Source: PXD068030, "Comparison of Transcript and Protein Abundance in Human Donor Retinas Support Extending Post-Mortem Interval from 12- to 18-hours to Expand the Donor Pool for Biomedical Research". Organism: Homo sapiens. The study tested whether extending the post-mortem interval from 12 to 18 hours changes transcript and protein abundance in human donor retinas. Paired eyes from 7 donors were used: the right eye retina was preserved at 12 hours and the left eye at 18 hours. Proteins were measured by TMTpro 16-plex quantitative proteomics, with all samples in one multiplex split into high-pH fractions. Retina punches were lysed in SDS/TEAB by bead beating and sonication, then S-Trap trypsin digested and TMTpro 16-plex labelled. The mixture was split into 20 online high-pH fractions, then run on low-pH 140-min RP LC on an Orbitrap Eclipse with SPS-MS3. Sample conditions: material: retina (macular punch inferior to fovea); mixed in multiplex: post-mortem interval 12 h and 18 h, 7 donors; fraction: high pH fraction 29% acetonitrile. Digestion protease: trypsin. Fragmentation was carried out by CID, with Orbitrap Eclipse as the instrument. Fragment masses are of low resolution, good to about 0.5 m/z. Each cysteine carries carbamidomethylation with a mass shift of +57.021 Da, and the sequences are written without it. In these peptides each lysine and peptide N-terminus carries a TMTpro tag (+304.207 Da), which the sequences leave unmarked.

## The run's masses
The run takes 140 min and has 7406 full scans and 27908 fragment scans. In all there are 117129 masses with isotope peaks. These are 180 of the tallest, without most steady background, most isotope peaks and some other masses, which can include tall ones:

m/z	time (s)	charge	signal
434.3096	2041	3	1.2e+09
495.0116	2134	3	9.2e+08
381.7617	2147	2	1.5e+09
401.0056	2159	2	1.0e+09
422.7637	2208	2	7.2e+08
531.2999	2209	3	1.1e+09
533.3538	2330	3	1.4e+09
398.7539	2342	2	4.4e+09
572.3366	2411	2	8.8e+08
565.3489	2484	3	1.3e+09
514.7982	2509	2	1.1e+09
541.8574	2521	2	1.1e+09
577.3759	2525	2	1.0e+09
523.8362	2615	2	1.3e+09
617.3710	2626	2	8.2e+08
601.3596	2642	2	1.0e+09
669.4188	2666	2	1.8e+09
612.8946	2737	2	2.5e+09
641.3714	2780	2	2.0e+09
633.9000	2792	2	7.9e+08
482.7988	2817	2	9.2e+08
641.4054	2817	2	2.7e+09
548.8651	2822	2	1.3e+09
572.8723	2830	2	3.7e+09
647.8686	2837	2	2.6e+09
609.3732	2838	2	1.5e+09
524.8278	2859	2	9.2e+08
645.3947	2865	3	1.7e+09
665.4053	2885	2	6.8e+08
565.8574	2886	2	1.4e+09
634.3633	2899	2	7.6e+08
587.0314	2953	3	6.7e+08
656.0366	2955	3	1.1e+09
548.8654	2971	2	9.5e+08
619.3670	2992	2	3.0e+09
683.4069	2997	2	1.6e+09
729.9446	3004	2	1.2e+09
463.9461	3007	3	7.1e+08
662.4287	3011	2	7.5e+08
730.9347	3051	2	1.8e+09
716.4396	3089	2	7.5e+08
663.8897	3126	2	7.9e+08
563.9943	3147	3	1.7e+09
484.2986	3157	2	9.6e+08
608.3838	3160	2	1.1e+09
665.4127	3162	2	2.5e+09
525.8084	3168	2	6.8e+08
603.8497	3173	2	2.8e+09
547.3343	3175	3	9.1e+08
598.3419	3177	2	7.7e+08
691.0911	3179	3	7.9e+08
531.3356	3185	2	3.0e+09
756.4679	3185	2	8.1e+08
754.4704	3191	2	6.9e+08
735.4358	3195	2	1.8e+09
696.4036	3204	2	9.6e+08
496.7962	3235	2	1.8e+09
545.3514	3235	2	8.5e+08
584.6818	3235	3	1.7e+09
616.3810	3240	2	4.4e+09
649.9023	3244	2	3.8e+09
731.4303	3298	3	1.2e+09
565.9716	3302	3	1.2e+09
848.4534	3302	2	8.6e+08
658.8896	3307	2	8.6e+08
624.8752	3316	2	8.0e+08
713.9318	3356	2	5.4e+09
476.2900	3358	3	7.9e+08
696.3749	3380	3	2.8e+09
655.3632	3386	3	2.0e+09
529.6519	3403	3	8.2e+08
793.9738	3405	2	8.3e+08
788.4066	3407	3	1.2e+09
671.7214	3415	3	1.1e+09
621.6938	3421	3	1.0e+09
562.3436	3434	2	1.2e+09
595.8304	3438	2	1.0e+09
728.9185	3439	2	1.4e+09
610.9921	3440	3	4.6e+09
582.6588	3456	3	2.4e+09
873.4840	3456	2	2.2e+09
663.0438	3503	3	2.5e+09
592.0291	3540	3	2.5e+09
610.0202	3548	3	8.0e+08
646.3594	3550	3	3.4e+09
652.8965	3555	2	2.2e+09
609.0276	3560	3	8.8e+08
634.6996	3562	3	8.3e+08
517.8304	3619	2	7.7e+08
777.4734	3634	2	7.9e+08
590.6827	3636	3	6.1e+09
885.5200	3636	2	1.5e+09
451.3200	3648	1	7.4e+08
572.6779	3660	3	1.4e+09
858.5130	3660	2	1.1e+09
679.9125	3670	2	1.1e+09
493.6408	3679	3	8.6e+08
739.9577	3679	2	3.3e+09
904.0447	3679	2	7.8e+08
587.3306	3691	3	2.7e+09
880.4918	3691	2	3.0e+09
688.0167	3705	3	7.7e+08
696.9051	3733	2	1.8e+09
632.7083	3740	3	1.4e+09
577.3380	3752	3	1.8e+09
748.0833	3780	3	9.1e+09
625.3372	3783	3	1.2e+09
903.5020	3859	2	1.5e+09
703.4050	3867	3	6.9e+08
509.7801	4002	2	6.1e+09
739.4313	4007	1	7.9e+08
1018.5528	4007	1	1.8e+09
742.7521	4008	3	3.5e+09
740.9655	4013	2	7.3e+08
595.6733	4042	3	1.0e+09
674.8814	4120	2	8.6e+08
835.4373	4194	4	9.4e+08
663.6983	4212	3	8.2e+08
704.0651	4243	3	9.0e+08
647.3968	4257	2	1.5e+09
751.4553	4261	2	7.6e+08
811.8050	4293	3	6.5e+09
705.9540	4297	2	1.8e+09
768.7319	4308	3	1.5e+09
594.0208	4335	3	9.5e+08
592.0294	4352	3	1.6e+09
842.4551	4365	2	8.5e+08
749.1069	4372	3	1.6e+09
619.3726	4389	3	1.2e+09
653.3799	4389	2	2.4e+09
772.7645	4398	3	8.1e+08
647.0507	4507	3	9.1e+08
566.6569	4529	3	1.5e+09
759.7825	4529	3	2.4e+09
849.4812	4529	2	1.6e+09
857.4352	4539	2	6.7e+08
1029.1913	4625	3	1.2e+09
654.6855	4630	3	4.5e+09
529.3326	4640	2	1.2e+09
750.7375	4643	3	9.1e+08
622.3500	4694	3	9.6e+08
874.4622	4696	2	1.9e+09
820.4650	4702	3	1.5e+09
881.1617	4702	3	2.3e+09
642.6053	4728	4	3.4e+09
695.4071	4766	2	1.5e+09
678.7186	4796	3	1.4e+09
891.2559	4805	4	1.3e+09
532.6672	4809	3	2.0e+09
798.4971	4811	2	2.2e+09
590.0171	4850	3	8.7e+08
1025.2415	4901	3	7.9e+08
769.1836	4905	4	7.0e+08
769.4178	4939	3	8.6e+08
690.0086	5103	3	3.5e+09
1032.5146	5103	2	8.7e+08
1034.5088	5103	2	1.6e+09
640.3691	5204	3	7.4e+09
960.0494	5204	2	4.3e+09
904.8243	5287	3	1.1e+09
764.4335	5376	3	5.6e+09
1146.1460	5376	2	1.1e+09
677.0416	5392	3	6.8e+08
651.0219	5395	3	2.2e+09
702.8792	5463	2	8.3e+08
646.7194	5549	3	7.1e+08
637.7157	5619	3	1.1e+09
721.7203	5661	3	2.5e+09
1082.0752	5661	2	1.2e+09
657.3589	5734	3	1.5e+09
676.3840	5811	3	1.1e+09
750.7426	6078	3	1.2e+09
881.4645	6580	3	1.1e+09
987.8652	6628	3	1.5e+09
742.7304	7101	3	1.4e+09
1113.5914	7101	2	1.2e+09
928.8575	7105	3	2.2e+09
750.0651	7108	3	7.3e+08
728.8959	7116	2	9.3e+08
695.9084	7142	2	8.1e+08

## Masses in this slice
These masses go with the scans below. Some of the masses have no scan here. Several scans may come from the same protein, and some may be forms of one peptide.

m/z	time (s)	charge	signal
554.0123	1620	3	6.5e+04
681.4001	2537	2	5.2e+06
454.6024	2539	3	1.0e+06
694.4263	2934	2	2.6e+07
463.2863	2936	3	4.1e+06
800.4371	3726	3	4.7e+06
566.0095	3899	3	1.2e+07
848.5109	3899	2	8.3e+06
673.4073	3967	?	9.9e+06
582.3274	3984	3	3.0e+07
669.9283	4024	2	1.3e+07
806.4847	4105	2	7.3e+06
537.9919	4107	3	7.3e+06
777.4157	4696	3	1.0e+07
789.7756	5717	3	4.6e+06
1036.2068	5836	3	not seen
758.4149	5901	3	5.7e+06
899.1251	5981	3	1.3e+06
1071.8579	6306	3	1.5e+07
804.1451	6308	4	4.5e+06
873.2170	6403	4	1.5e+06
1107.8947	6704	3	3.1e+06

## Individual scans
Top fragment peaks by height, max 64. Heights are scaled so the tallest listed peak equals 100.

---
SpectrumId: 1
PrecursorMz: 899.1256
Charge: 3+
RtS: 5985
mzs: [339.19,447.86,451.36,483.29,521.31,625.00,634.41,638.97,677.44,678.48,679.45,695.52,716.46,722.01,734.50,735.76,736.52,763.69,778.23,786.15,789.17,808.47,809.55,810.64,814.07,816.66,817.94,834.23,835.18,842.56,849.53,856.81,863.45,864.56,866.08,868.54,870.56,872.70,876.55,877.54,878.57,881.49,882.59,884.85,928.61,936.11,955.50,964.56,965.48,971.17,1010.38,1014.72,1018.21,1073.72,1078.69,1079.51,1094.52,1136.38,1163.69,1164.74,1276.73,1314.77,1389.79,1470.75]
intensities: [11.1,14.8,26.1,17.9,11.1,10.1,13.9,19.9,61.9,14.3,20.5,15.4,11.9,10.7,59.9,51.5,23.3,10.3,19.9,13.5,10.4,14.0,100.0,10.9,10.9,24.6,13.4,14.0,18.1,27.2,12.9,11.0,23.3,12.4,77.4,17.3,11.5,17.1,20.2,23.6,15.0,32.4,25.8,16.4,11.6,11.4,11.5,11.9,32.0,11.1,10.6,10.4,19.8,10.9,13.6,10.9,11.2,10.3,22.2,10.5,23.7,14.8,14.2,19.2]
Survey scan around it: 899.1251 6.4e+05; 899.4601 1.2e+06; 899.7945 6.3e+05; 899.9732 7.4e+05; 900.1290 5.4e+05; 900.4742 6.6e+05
Plausible peptides:
1. LQDFFGDDDIFIACGPEK (very strong)
Peaks accounted for:
ion	m/z
y3²⁺	339.19
y5²⁺	447.86
y1	451.36
y6²⁺	483.29
y3	677.44
y3 13C	678.48
b9²⁺	679.45
y4-H2O	716.46
y4	734.50
b10²⁺	735.76
b4	808.47
b11²⁺	809.55
y12²⁺	842.56
b12²⁺	866.08
b5	955.50
y6	965.48
y15²⁺	1018.21
y7	1078.69
y7 13C	1079.51
b10	1470.75

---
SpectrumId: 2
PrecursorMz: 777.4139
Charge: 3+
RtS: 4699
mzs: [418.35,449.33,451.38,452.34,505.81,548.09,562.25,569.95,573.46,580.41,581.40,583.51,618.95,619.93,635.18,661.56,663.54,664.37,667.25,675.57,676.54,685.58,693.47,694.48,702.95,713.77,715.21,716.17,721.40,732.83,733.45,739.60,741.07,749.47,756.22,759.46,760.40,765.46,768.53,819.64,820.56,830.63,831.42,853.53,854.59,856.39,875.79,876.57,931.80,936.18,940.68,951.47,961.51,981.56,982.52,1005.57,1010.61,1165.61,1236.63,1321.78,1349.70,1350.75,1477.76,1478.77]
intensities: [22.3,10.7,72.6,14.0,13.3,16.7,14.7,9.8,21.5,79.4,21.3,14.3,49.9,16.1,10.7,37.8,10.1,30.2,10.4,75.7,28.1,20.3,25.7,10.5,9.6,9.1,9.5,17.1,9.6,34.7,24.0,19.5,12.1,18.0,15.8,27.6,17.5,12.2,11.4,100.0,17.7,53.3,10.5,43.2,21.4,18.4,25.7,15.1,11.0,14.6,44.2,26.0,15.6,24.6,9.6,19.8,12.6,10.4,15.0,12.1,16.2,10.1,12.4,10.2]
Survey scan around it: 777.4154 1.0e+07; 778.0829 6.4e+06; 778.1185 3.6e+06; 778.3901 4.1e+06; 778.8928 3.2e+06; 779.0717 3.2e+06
Plausible peptides:
1. IGN(+0.98)GGSTLCALQCLEK (strong)
Peaks accounted for:
ion	m/z
b1	418.35
y1	451.38
y1 13C	452.34
y6²⁺	548.09
y2	580.41
y2 13C	581.40
b9²⁺ or y7²⁺	583.51
b10²⁺	618.95
y8²⁺	663.54
b11²⁺	675.57
y3	693.47
y3 13C	694.48
b12²⁺	739.60
b13²⁺	819.64
y4	853.53
y4 13C	854.59
b15²⁺	940.68
y5	981.56
y5 13C	982.52
b8	1005.57
b9 or y7	1165.61
b10	1236.63
b11	1349.70
b11 13C	1350.75
b12	1477.76
b12 13C	1478.77

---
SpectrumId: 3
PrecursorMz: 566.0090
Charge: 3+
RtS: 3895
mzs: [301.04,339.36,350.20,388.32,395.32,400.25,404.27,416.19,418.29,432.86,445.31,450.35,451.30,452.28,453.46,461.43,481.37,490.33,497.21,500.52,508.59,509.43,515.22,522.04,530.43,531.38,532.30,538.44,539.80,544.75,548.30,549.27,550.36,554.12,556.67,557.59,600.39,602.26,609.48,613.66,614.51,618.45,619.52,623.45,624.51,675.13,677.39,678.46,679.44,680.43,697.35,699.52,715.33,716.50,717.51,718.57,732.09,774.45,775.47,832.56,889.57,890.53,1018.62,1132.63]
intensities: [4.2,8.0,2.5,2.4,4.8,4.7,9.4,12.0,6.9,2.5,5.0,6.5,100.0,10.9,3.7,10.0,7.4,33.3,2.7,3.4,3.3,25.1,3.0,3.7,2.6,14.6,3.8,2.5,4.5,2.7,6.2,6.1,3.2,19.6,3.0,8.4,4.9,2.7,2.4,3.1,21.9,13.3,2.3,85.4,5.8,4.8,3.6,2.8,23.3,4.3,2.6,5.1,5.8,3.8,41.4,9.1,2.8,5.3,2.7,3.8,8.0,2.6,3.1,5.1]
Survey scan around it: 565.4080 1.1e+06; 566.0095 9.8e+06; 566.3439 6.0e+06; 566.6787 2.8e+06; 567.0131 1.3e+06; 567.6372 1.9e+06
Plausible peptides:
1. ILSVN(+0.98)GQDLK (strong)
Peaks accounted for:
ion	m/z
y4²⁺	404.27
b1	418.29
y5²⁺	432.86
b6²⁺	445.31
y1	451.30
y1 13C	452.28
y6²⁺	490.33
b7²⁺	509.43
b2	531.38
b2 13C	532.30
y7²⁺	539.80
b3-H2O	600.39
b9-H2O²⁺	614.51
b3	618.45
b3 13C	619.52
b9²⁺	623.45
y3	679.44
y3 13C	680.43
b4-H2O	699.52
b4	717.51
b4 13C	718.57
b5	832.56
b6	889.57
b6 13C	890.53
b8	1132.63

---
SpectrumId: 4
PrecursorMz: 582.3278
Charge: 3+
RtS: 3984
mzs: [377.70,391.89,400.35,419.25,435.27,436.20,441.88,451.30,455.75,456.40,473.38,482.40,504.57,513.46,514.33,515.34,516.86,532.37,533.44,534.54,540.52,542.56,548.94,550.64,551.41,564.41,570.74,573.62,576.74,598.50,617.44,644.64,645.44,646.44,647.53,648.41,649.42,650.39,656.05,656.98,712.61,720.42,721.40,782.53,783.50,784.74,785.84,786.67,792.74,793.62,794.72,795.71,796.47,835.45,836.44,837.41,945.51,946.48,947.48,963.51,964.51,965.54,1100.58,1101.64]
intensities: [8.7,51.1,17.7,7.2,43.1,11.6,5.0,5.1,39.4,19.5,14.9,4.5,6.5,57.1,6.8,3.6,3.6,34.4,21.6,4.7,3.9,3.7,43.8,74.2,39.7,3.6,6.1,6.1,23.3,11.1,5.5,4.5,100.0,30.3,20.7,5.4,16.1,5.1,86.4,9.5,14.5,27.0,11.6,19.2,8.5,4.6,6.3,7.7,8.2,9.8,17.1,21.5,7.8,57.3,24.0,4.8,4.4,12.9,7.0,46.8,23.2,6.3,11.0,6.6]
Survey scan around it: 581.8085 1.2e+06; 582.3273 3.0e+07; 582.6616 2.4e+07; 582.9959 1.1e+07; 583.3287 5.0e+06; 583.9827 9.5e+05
Plausible peptides:
1. NLLHQDAVDLFR (very strong)
Peaks accounted for:
ion	m/z
b4²⁺	391.89
b1	419.25
y3	435.27
y3 13C	436.20
b5²⁺	455.75
y8-H2O²⁺	473.38
y8²⁺	482.40
b6²⁺	513.46
b2	532.37
b7²⁺	548.94
y9²⁺	550.64
parent-H2O³⁺	576.74
b8²⁺ or y10-H2O²⁺	598.50
a3	617.44
b3	645.44
b3 13C	646.44
y5	649.42
y5 13C	650.39
b9²⁺	656.05
b10²⁺	712.61
y6	720.42
y6 13C	721.40
b4	782.53
b4 13C	783.50
y7	835.45
y7 13C	836.44
y8-H2O	945.51
y8-NH3	946.48
y8-NH3 13C	947.48
y8	963.51
y8 13C	964.51
y9	1100.58
y9 13C	1101.64

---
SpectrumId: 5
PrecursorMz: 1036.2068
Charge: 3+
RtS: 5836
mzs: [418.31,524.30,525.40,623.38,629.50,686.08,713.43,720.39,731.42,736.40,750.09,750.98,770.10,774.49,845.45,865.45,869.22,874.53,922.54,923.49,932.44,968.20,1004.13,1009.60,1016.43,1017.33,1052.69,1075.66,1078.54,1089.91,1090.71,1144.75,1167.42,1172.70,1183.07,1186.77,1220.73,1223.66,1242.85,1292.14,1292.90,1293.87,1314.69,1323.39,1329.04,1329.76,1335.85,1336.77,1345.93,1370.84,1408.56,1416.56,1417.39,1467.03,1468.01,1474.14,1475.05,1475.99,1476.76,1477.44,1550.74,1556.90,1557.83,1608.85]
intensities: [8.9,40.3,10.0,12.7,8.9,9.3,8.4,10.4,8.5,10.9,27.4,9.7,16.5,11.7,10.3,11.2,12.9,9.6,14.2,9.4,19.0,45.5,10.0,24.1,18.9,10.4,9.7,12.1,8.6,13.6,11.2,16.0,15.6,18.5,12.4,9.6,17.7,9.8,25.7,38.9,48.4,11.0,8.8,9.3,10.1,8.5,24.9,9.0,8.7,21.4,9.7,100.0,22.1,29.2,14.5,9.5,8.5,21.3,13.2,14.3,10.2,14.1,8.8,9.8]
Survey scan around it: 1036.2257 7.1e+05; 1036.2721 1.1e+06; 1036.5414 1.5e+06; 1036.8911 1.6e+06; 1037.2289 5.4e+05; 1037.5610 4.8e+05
Plausible peptides:
1. INQANSPDLLSVSQYYSGELVSYVR (very strong)
Peaks accounted for:
ion	m/z
b1	418.31
y4	524.30
y4 13C	525.40
y5	623.38
b4-H2O	713.43
b4	731.42
y6	736.40
b12-H2O²⁺	770.10
b5	845.45
y7	865.45
y15²⁺	869.22
y8	922.54
y8 13C	923.49
b6	932.44
b15²⁺	968.20
y9	1009.60
b8	1144.75
y10	1172.70
b20²⁺	1242.85
b21²⁺	1292.14
b22²⁺ or y11	1335.85
b10	1370.84
b24²⁺	1467.03
y13	1550.74
b12	1556.90
b12 13C	1557.83

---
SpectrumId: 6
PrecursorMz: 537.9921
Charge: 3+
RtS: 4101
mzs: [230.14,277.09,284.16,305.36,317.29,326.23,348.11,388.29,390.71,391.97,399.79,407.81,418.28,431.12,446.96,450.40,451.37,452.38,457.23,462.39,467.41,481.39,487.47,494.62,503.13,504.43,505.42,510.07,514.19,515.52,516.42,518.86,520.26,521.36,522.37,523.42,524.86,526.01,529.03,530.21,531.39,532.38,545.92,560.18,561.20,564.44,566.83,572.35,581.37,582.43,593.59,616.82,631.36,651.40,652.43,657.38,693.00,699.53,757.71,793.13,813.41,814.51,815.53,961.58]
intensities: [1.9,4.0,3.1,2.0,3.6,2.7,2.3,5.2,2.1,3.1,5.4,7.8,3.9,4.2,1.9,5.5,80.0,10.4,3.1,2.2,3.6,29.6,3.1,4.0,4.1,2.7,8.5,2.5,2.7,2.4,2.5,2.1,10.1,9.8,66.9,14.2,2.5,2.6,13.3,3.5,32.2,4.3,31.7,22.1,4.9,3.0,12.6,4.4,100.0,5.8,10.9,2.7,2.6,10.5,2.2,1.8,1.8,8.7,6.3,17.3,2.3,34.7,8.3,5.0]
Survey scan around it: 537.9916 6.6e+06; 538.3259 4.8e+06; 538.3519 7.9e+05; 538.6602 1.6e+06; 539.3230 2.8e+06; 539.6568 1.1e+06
Plausible peptides:
1. IIPADFEAK (very strong)
Peaks accounted for:
ion	m/z
y3²⁺	326.23
y4²⁺	399.79
b5²⁺	407.81
b1	418.28
y1	451.37
y1 13C	452.38
y5²⁺	457.23
b6²⁺	481.39
y2-NH3	505.42
y2	522.37
y2 13C	523.42
b2	531.39
b2 13C	532.38
b7²⁺	545.92
b8²⁺	581.37
y3	651.40
y3 13C	652.43
b4	699.53
b5	814.51
b5 13C	815.53
b6	961.58

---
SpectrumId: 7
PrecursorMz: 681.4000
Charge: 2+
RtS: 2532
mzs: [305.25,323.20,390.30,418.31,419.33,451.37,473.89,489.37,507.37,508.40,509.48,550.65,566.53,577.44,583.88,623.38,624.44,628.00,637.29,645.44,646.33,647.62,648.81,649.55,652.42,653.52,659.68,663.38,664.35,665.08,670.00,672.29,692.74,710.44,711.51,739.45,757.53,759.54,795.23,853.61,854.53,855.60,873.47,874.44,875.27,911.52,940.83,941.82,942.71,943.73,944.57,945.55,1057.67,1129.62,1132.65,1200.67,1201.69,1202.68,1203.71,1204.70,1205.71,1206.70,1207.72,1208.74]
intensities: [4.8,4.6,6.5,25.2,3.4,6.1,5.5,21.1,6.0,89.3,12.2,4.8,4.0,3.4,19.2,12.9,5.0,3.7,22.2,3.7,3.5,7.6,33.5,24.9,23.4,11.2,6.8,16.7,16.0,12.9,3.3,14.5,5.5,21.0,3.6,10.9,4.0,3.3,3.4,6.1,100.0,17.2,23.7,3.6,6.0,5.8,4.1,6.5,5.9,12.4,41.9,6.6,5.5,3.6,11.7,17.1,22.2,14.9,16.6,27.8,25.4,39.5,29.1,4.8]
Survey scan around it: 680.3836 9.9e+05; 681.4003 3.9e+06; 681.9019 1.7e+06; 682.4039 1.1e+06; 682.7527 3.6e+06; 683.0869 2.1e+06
Plausible peptides:
1. LAYSN(+0.98)GK (very strong)
Peaks accounted for:
ion	m/z
a1	390.30
b1	418.31
b1 13C	419.33
y1	451.37
b2	489.37
y2	508.40
y2 13C	509.48
y3	623.38
b3	652.42
b3 13C	653.52
parent-H2O²⁺	672.29
y4	710.44
b4	739.45
b5	854.53
b5 13C	855.60
y5	873.47
y5 13C	874.44
b6	911.52
y6	944.57
y6 13C	945.55

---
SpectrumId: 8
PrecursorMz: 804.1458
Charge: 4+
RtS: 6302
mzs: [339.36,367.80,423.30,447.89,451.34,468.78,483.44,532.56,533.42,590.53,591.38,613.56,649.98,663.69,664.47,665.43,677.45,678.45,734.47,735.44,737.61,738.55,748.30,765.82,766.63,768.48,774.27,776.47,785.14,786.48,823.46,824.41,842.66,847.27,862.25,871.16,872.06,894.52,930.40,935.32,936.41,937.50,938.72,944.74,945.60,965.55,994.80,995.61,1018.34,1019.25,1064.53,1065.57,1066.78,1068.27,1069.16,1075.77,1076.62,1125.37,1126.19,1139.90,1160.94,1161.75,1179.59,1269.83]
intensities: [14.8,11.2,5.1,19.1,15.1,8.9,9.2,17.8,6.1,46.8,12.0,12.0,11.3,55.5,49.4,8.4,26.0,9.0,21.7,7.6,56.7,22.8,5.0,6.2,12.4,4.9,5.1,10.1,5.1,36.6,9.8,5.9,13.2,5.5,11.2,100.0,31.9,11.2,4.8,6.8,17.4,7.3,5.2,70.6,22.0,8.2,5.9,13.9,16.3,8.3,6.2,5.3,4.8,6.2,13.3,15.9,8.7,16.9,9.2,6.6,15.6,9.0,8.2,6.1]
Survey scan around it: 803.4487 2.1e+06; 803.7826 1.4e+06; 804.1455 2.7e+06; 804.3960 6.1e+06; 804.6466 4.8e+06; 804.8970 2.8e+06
Against scan 1, the neutral mass is about 518.20 Da heavier. Shared peaks include scan 1's y3, y3²⁺, y4, y5²⁺, y6, y6²⁺, y12²⁺ and y15²⁺. Moved by the same mass, divided by the ion's charge: that scan's b12²⁺ to 1125.37 (b16²⁺ here).
Plausible peptides:
1. QVMCLQDFFGDDDIFIACGPEK (very strong)
Peaks accounted for:
ion	m/z
y3²⁺	339.36
y4²⁺	367.80
y5²⁺	447.89
y1	451.34
y6²⁺	483.44
b2	532.56
b2 13C	533.42
b7²⁺	590.53
y8²⁺	613.56
y3	677.45
y3 13C	678.45
y4	734.47
y4 13C	735.44
b9²⁺	737.61
y11²⁺	785.14
b4 or b11²⁺	823.46
y12²⁺	842.66
y13²⁺	871.16
y5	894.52
b5	936.41
b5 13C	937.50
y14²⁺	944.74
y6	965.55
y15²⁺	1018.34
b6	1064.53
y16²⁺	1075.77
b16²⁺	1125.37
y17²⁺	1139.90
b17²⁺	1160.94
b7	1179.59

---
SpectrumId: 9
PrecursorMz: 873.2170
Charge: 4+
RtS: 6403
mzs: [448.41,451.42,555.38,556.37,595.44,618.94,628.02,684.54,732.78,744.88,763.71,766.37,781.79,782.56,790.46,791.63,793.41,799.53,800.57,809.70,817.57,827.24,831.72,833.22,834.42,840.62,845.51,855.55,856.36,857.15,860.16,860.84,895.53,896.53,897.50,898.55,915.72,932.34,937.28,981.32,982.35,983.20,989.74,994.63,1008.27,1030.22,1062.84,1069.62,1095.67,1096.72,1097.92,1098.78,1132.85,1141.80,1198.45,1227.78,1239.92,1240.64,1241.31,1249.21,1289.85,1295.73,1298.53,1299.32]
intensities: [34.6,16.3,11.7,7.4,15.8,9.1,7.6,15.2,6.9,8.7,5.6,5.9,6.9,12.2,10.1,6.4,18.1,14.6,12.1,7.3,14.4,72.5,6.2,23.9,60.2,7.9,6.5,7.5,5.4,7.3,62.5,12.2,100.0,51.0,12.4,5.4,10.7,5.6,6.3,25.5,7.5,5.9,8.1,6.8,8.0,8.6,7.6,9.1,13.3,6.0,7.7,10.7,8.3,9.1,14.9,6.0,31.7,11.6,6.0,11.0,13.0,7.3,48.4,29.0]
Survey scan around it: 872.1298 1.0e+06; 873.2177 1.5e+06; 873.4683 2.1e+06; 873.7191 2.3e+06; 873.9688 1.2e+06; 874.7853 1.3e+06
Plausible peptides:
1. LQDEYDSVLYSIVDLHSITVPQDPAVLR (strong)
Peaks accounted for:
ion	m/z
y8²⁺	448.41
y5	555.38
b9²⁺	684.54
b4	790.46
b4 13C	791.63
y8	895.53
y8 13C	896.53
b13²⁺	915.72
y17²⁺	937.28
y9	994.63
y10	1095.67
y10 13C	1096.72
b17-H2O²⁺	1132.85
b17²⁺	1141.80
b18²⁺	1198.45
b19-H2O²⁺	1239.92
y12	1295.73
b20²⁺	1298.53

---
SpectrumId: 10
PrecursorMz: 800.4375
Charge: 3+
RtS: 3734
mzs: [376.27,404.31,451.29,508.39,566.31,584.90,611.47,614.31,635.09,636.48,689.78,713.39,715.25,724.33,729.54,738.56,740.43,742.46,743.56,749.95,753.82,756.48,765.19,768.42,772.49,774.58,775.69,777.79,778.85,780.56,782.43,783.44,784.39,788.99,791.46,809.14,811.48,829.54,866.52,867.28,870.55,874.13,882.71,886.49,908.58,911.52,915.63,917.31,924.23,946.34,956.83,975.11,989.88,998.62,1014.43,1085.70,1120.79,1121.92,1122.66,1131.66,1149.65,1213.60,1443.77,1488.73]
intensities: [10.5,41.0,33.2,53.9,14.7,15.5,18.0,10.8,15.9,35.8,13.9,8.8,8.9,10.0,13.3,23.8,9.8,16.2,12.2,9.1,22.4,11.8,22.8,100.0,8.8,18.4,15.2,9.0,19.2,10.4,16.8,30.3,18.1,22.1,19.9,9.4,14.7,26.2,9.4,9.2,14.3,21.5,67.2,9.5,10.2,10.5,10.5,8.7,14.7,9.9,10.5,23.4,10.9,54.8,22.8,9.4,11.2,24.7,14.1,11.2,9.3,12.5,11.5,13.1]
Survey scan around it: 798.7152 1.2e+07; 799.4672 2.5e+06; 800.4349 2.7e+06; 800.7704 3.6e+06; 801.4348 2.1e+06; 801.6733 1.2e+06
Plausible peptides:
1. VPLQQNFQDNQFQGK (very strong)
Peaks accounted for:
ion	m/z
a1	376.27
b1	404.31
y1	451.29
y2	508.39
b7²⁺	566.31
b3	614.31
y8²⁺	635.09
y3	636.48
b4	742.46
y4	783.44
y4 13C	784.39
b11²⁺	809.14
y11²⁺	829.54
b5	870.55
b12²⁺	882.71
y5	911.52
b14²⁺	975.11
y14²⁺	998.62
b7	1131.66
b10	1488.73

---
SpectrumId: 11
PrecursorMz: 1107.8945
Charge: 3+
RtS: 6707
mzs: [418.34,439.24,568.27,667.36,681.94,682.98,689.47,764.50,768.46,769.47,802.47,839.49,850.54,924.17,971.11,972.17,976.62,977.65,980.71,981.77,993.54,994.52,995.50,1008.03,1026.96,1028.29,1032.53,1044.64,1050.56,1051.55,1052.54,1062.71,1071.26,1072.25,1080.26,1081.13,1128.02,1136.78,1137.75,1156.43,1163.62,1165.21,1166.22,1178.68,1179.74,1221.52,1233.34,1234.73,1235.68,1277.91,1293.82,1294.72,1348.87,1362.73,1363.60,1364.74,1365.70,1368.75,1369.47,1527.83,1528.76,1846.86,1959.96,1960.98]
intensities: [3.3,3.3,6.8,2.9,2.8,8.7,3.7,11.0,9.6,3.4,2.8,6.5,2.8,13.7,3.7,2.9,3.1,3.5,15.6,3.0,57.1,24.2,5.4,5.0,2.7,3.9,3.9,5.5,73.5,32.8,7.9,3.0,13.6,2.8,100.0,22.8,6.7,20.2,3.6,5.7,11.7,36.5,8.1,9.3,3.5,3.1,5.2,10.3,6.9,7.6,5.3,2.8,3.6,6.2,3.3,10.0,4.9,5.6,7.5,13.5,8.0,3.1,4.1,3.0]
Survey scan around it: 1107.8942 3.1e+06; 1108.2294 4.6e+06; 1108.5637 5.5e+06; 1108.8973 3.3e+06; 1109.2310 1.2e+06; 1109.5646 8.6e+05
Plausible peptides:
1. IGTLSCEIDAYGDFLQALGPGATVEYTR (very strong)
Peaks accounted for:
ion	m/z
b1	418.34
y3	439.24
y4	568.27
y5	667.36
y13²⁺	681.94
b10²⁺	682.98
b4	689.47
b11²⁺	764.50
y6	768.46
y6 13C	769.47
y7	839.49
b14²⁺	924.17
b15²⁺	980.71
y9	993.54
y9 13C	994.52
y10-H2O	1032.53
b16²⁺	1044.64
y10	1050.56
y10 13C	1051.55
b17-H2O²⁺	1071.26
b17²⁺	1080.26
b18²⁺	1136.78
y11	1163.62
b19²⁺	1165.21
b8	1178.68
b8 13C	1179.74
b21-H2O²⁺	1233.34
y12	1234.73
y12 13C	1235.68
b22²⁺	1277.91
b9	1293.82
b9 13C	1294.72
y13	1362.73
y13 13C	1363.60
b10	1364.74
b10 13C	1365.70
b24-H2O²⁺	1368.75
b11	1527.83
b11 13C	1528.76
b14	1846.86
b15	1959.96
b15 13C	1960.98

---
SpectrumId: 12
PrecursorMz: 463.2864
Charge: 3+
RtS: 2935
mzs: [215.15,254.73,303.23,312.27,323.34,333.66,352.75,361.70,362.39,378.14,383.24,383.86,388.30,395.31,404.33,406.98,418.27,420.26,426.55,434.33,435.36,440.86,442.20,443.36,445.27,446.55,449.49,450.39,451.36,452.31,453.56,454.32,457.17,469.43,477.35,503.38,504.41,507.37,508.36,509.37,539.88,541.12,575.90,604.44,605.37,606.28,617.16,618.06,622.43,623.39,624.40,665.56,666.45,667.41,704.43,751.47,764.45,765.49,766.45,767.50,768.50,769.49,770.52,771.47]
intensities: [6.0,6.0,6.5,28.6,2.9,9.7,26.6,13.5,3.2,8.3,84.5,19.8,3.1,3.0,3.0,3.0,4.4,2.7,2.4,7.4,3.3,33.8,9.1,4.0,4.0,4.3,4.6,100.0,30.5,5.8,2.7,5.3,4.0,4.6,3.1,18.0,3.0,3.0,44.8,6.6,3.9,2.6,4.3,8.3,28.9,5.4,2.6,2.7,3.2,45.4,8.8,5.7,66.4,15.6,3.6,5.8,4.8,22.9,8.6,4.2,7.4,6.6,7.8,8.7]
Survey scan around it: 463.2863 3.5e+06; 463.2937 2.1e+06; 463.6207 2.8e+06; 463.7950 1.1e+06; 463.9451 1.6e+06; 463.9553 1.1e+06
Plausible peptides:
1. VVYVDGK (strong)
2. FTIVDGK (very weak)
Peaks accounted for (first sequence):
ion	m/z
y3²⁺	312.27
y4-H2O²⁺	352.75
y4²⁺	361.70
b4²⁺	383.24
b1	404.33
b5²⁺	440.86
y1	451.36
y1 13C	452.31
b2	503.38
b2 13C	504.41
y2	508.36
y2 13C	509.37
y3-H2O	605.37
y3-H2O 13C	606.28
y3	623.39
y3 13C	624.40
b3	666.45
b3 13C	667.41
b4	765.49
b4 13C	766.45

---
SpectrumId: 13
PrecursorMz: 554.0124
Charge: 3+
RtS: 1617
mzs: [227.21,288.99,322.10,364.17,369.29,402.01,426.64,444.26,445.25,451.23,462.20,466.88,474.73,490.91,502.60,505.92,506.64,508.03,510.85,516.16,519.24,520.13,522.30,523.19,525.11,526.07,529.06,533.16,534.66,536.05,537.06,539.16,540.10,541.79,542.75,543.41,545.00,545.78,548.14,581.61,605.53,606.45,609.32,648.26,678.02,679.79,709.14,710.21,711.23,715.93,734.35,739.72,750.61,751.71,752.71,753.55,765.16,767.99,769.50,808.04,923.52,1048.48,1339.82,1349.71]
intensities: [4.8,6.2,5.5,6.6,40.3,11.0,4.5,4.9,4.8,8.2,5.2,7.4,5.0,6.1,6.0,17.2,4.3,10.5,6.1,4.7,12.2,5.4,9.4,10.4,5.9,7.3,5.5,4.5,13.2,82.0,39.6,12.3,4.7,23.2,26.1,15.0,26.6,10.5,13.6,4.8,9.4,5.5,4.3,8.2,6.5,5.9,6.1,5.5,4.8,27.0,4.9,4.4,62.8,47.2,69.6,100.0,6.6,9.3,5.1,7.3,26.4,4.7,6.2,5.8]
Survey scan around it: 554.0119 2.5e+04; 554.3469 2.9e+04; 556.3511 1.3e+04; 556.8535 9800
Plausible peptides:
1. KEGGTQK (very weak)
Peaks accounted for:
ion	m/z
y4²⁺ or b1²⁺	369.29
y1	451.23
b4²⁺	490.91
b5²⁺	541.79
parent-H2O³⁺	548.14
b6²⁺	605.53
y6 or b3	923.52

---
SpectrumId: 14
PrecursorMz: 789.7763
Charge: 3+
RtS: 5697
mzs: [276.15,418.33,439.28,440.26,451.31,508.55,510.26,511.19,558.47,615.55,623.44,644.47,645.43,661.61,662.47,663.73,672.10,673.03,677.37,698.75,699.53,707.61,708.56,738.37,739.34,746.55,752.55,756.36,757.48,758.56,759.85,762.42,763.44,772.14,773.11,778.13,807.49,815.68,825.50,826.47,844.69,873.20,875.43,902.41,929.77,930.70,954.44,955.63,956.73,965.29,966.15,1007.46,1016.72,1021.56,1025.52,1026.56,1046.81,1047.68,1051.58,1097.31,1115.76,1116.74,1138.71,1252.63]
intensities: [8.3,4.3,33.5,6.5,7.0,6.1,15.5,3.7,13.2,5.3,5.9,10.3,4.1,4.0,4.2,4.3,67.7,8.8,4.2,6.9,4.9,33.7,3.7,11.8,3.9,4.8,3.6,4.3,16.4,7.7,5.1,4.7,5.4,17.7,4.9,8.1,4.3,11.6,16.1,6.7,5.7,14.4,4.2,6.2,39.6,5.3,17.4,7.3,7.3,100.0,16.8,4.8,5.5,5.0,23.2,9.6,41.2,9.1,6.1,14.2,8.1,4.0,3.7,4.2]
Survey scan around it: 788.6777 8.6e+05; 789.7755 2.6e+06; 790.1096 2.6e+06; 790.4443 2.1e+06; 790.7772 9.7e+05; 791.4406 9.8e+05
Plausible peptides:
1. ILILSGDVNLAESDLAYTR (very strong)
Peaks accounted for:
ion	m/z
y2	276.15
b1	418.33
y3	439.28
y3 13C	440.26
y4	510.26
y4 13C	511.19
b8²⁺	558.47
b9²⁺	615.55
y5	623.44
b3	644.47
b3 13C	645.43
b10²⁺	672.10
b11²⁺	707.61
y6	738.37
y6 13C	739.34
b4	757.48
b4 13C	758.56
y14²⁺	762.42
b12²⁺	772.14
b13²⁺	815.68
y7	825.50
y7 13C	826.47
b5	844.69
b14²⁺	873.20
b15²⁺	929.77
y8	954.44
y8 13C	955.63
b16²⁺	965.29
y9-H2O	1007.46
b7	1016.72
y9	1025.52
y9 13C	1026.56
b17²⁺	1046.81
b18²⁺	1097.31
b8	1115.76
b8 13C	1116.74
y10	1138.71
y11	1252.63

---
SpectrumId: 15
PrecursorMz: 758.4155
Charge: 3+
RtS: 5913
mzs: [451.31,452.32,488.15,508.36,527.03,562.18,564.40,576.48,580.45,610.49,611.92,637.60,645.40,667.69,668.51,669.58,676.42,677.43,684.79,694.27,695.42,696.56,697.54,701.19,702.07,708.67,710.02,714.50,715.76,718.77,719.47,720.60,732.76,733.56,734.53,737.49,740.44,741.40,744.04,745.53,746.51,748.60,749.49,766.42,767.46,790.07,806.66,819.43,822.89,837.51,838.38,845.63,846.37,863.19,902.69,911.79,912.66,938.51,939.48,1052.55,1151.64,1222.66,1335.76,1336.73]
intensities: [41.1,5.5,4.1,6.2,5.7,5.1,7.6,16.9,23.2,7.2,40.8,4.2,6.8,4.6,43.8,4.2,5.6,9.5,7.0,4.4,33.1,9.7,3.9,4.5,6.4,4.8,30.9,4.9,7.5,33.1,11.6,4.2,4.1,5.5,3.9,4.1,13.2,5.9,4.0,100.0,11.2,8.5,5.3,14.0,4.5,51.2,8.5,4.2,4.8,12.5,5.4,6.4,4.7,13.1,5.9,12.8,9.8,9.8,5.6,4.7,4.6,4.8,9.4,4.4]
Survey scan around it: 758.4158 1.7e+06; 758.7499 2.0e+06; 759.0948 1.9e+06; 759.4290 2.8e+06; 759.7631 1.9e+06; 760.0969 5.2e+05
Plausible peptides:
1. GEFWDIVAITAADEK (very strong)
Peaks accounted for:
ion	m/z
y1	451.31
y1 13C	452.32
b7²⁺	576.48
y2	580.45
y3-H2O	677.43
y3	695.42
y3 13C	696.56
b10-H2O²⁺	710.02
b10²⁺	718.77
b11-H2O²⁺	745.53
y4	766.42
y4 13C	767.46
b12²⁺	790.07
y5	837.51
y5 13C	838.38
b14²⁺	911.79
y6	938.51
b6	1052.55
b7	1151.64
b8	1222.66
b9	1335.76
b9 13C	1336.73

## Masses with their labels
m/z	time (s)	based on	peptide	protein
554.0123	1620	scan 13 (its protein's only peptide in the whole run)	KEGGTQK (only a guess)	PHF14, if the peptide is right (rests on one peptide)
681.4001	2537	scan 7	LAYSN(+0.98)GK	XPO1
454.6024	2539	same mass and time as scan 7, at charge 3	LAYSN(+0.98)GK	XPO1
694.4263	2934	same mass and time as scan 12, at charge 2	VVYVDGK	-
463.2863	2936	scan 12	VVYVDGK	-
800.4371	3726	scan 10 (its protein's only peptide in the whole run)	VPLQQNFQDNQFQGK	LCN2 (rests on one peptide)
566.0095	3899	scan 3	ILSVN(+0.98)GQDLK	SYNJ2BP
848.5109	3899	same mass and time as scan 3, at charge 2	ILSVN(+0.98)GQDLK	SYNJ2BP
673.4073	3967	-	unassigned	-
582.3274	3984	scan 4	NLLHQDAVDLFR	SYNJ2BP
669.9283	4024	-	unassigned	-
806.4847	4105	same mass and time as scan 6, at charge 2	IIPADFEAK	GAD1
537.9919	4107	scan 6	IIPADFEAK	GAD1
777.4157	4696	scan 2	IGN(+0.98)GGSTLCALQCLEK	FPGT (or a close relative)
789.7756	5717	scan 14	ILILSGDVNLAESDLAYTR	SMS
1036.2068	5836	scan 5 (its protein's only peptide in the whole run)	INQANSPDLLSVSQYYSGELVSYVR	WASHC5 (rests on one peptide)
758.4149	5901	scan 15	GEFWDIVAITAADEK	FPGT (or a close relative)
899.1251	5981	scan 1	LQDFFGDDDIFIACGPEK	DCLK1
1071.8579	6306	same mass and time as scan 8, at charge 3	QVMCLQDFFGDDDIFIACGPEK	DCLK1
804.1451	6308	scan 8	QVMCLQDFFGDDDIFIACGPEK	DCLK1
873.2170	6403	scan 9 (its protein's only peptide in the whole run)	LQDEYDSVLYSIVDLHSITVPQDPAVLR	WARS2 (rests on one peptide)
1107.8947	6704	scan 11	IGTLSCEIDAYGDFLQALGPGATVEYTR	FPGT

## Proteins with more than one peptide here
- Scans 1 and 8: 2 peptides of Serine/threonine-protein kinase DCLK1 (DCLK1, O15075). These scans cover residues 241-262 of its 740 residues.
- Scans 2, 11 and 15: 3 peptides of Fucose-1-phosphate guanylyltransferase (FPGT, O14772). These scans cover residues 47-61, 96-111 and 304-331 of its 607 residues. 2 of the peptides could also come from a close relative.
- Scans 3 and 4: 2 peptides of Synaptojanin-2-binding protein (SYNJ2BP, P57105). These scans cover residues 65-86 of its 145 residues.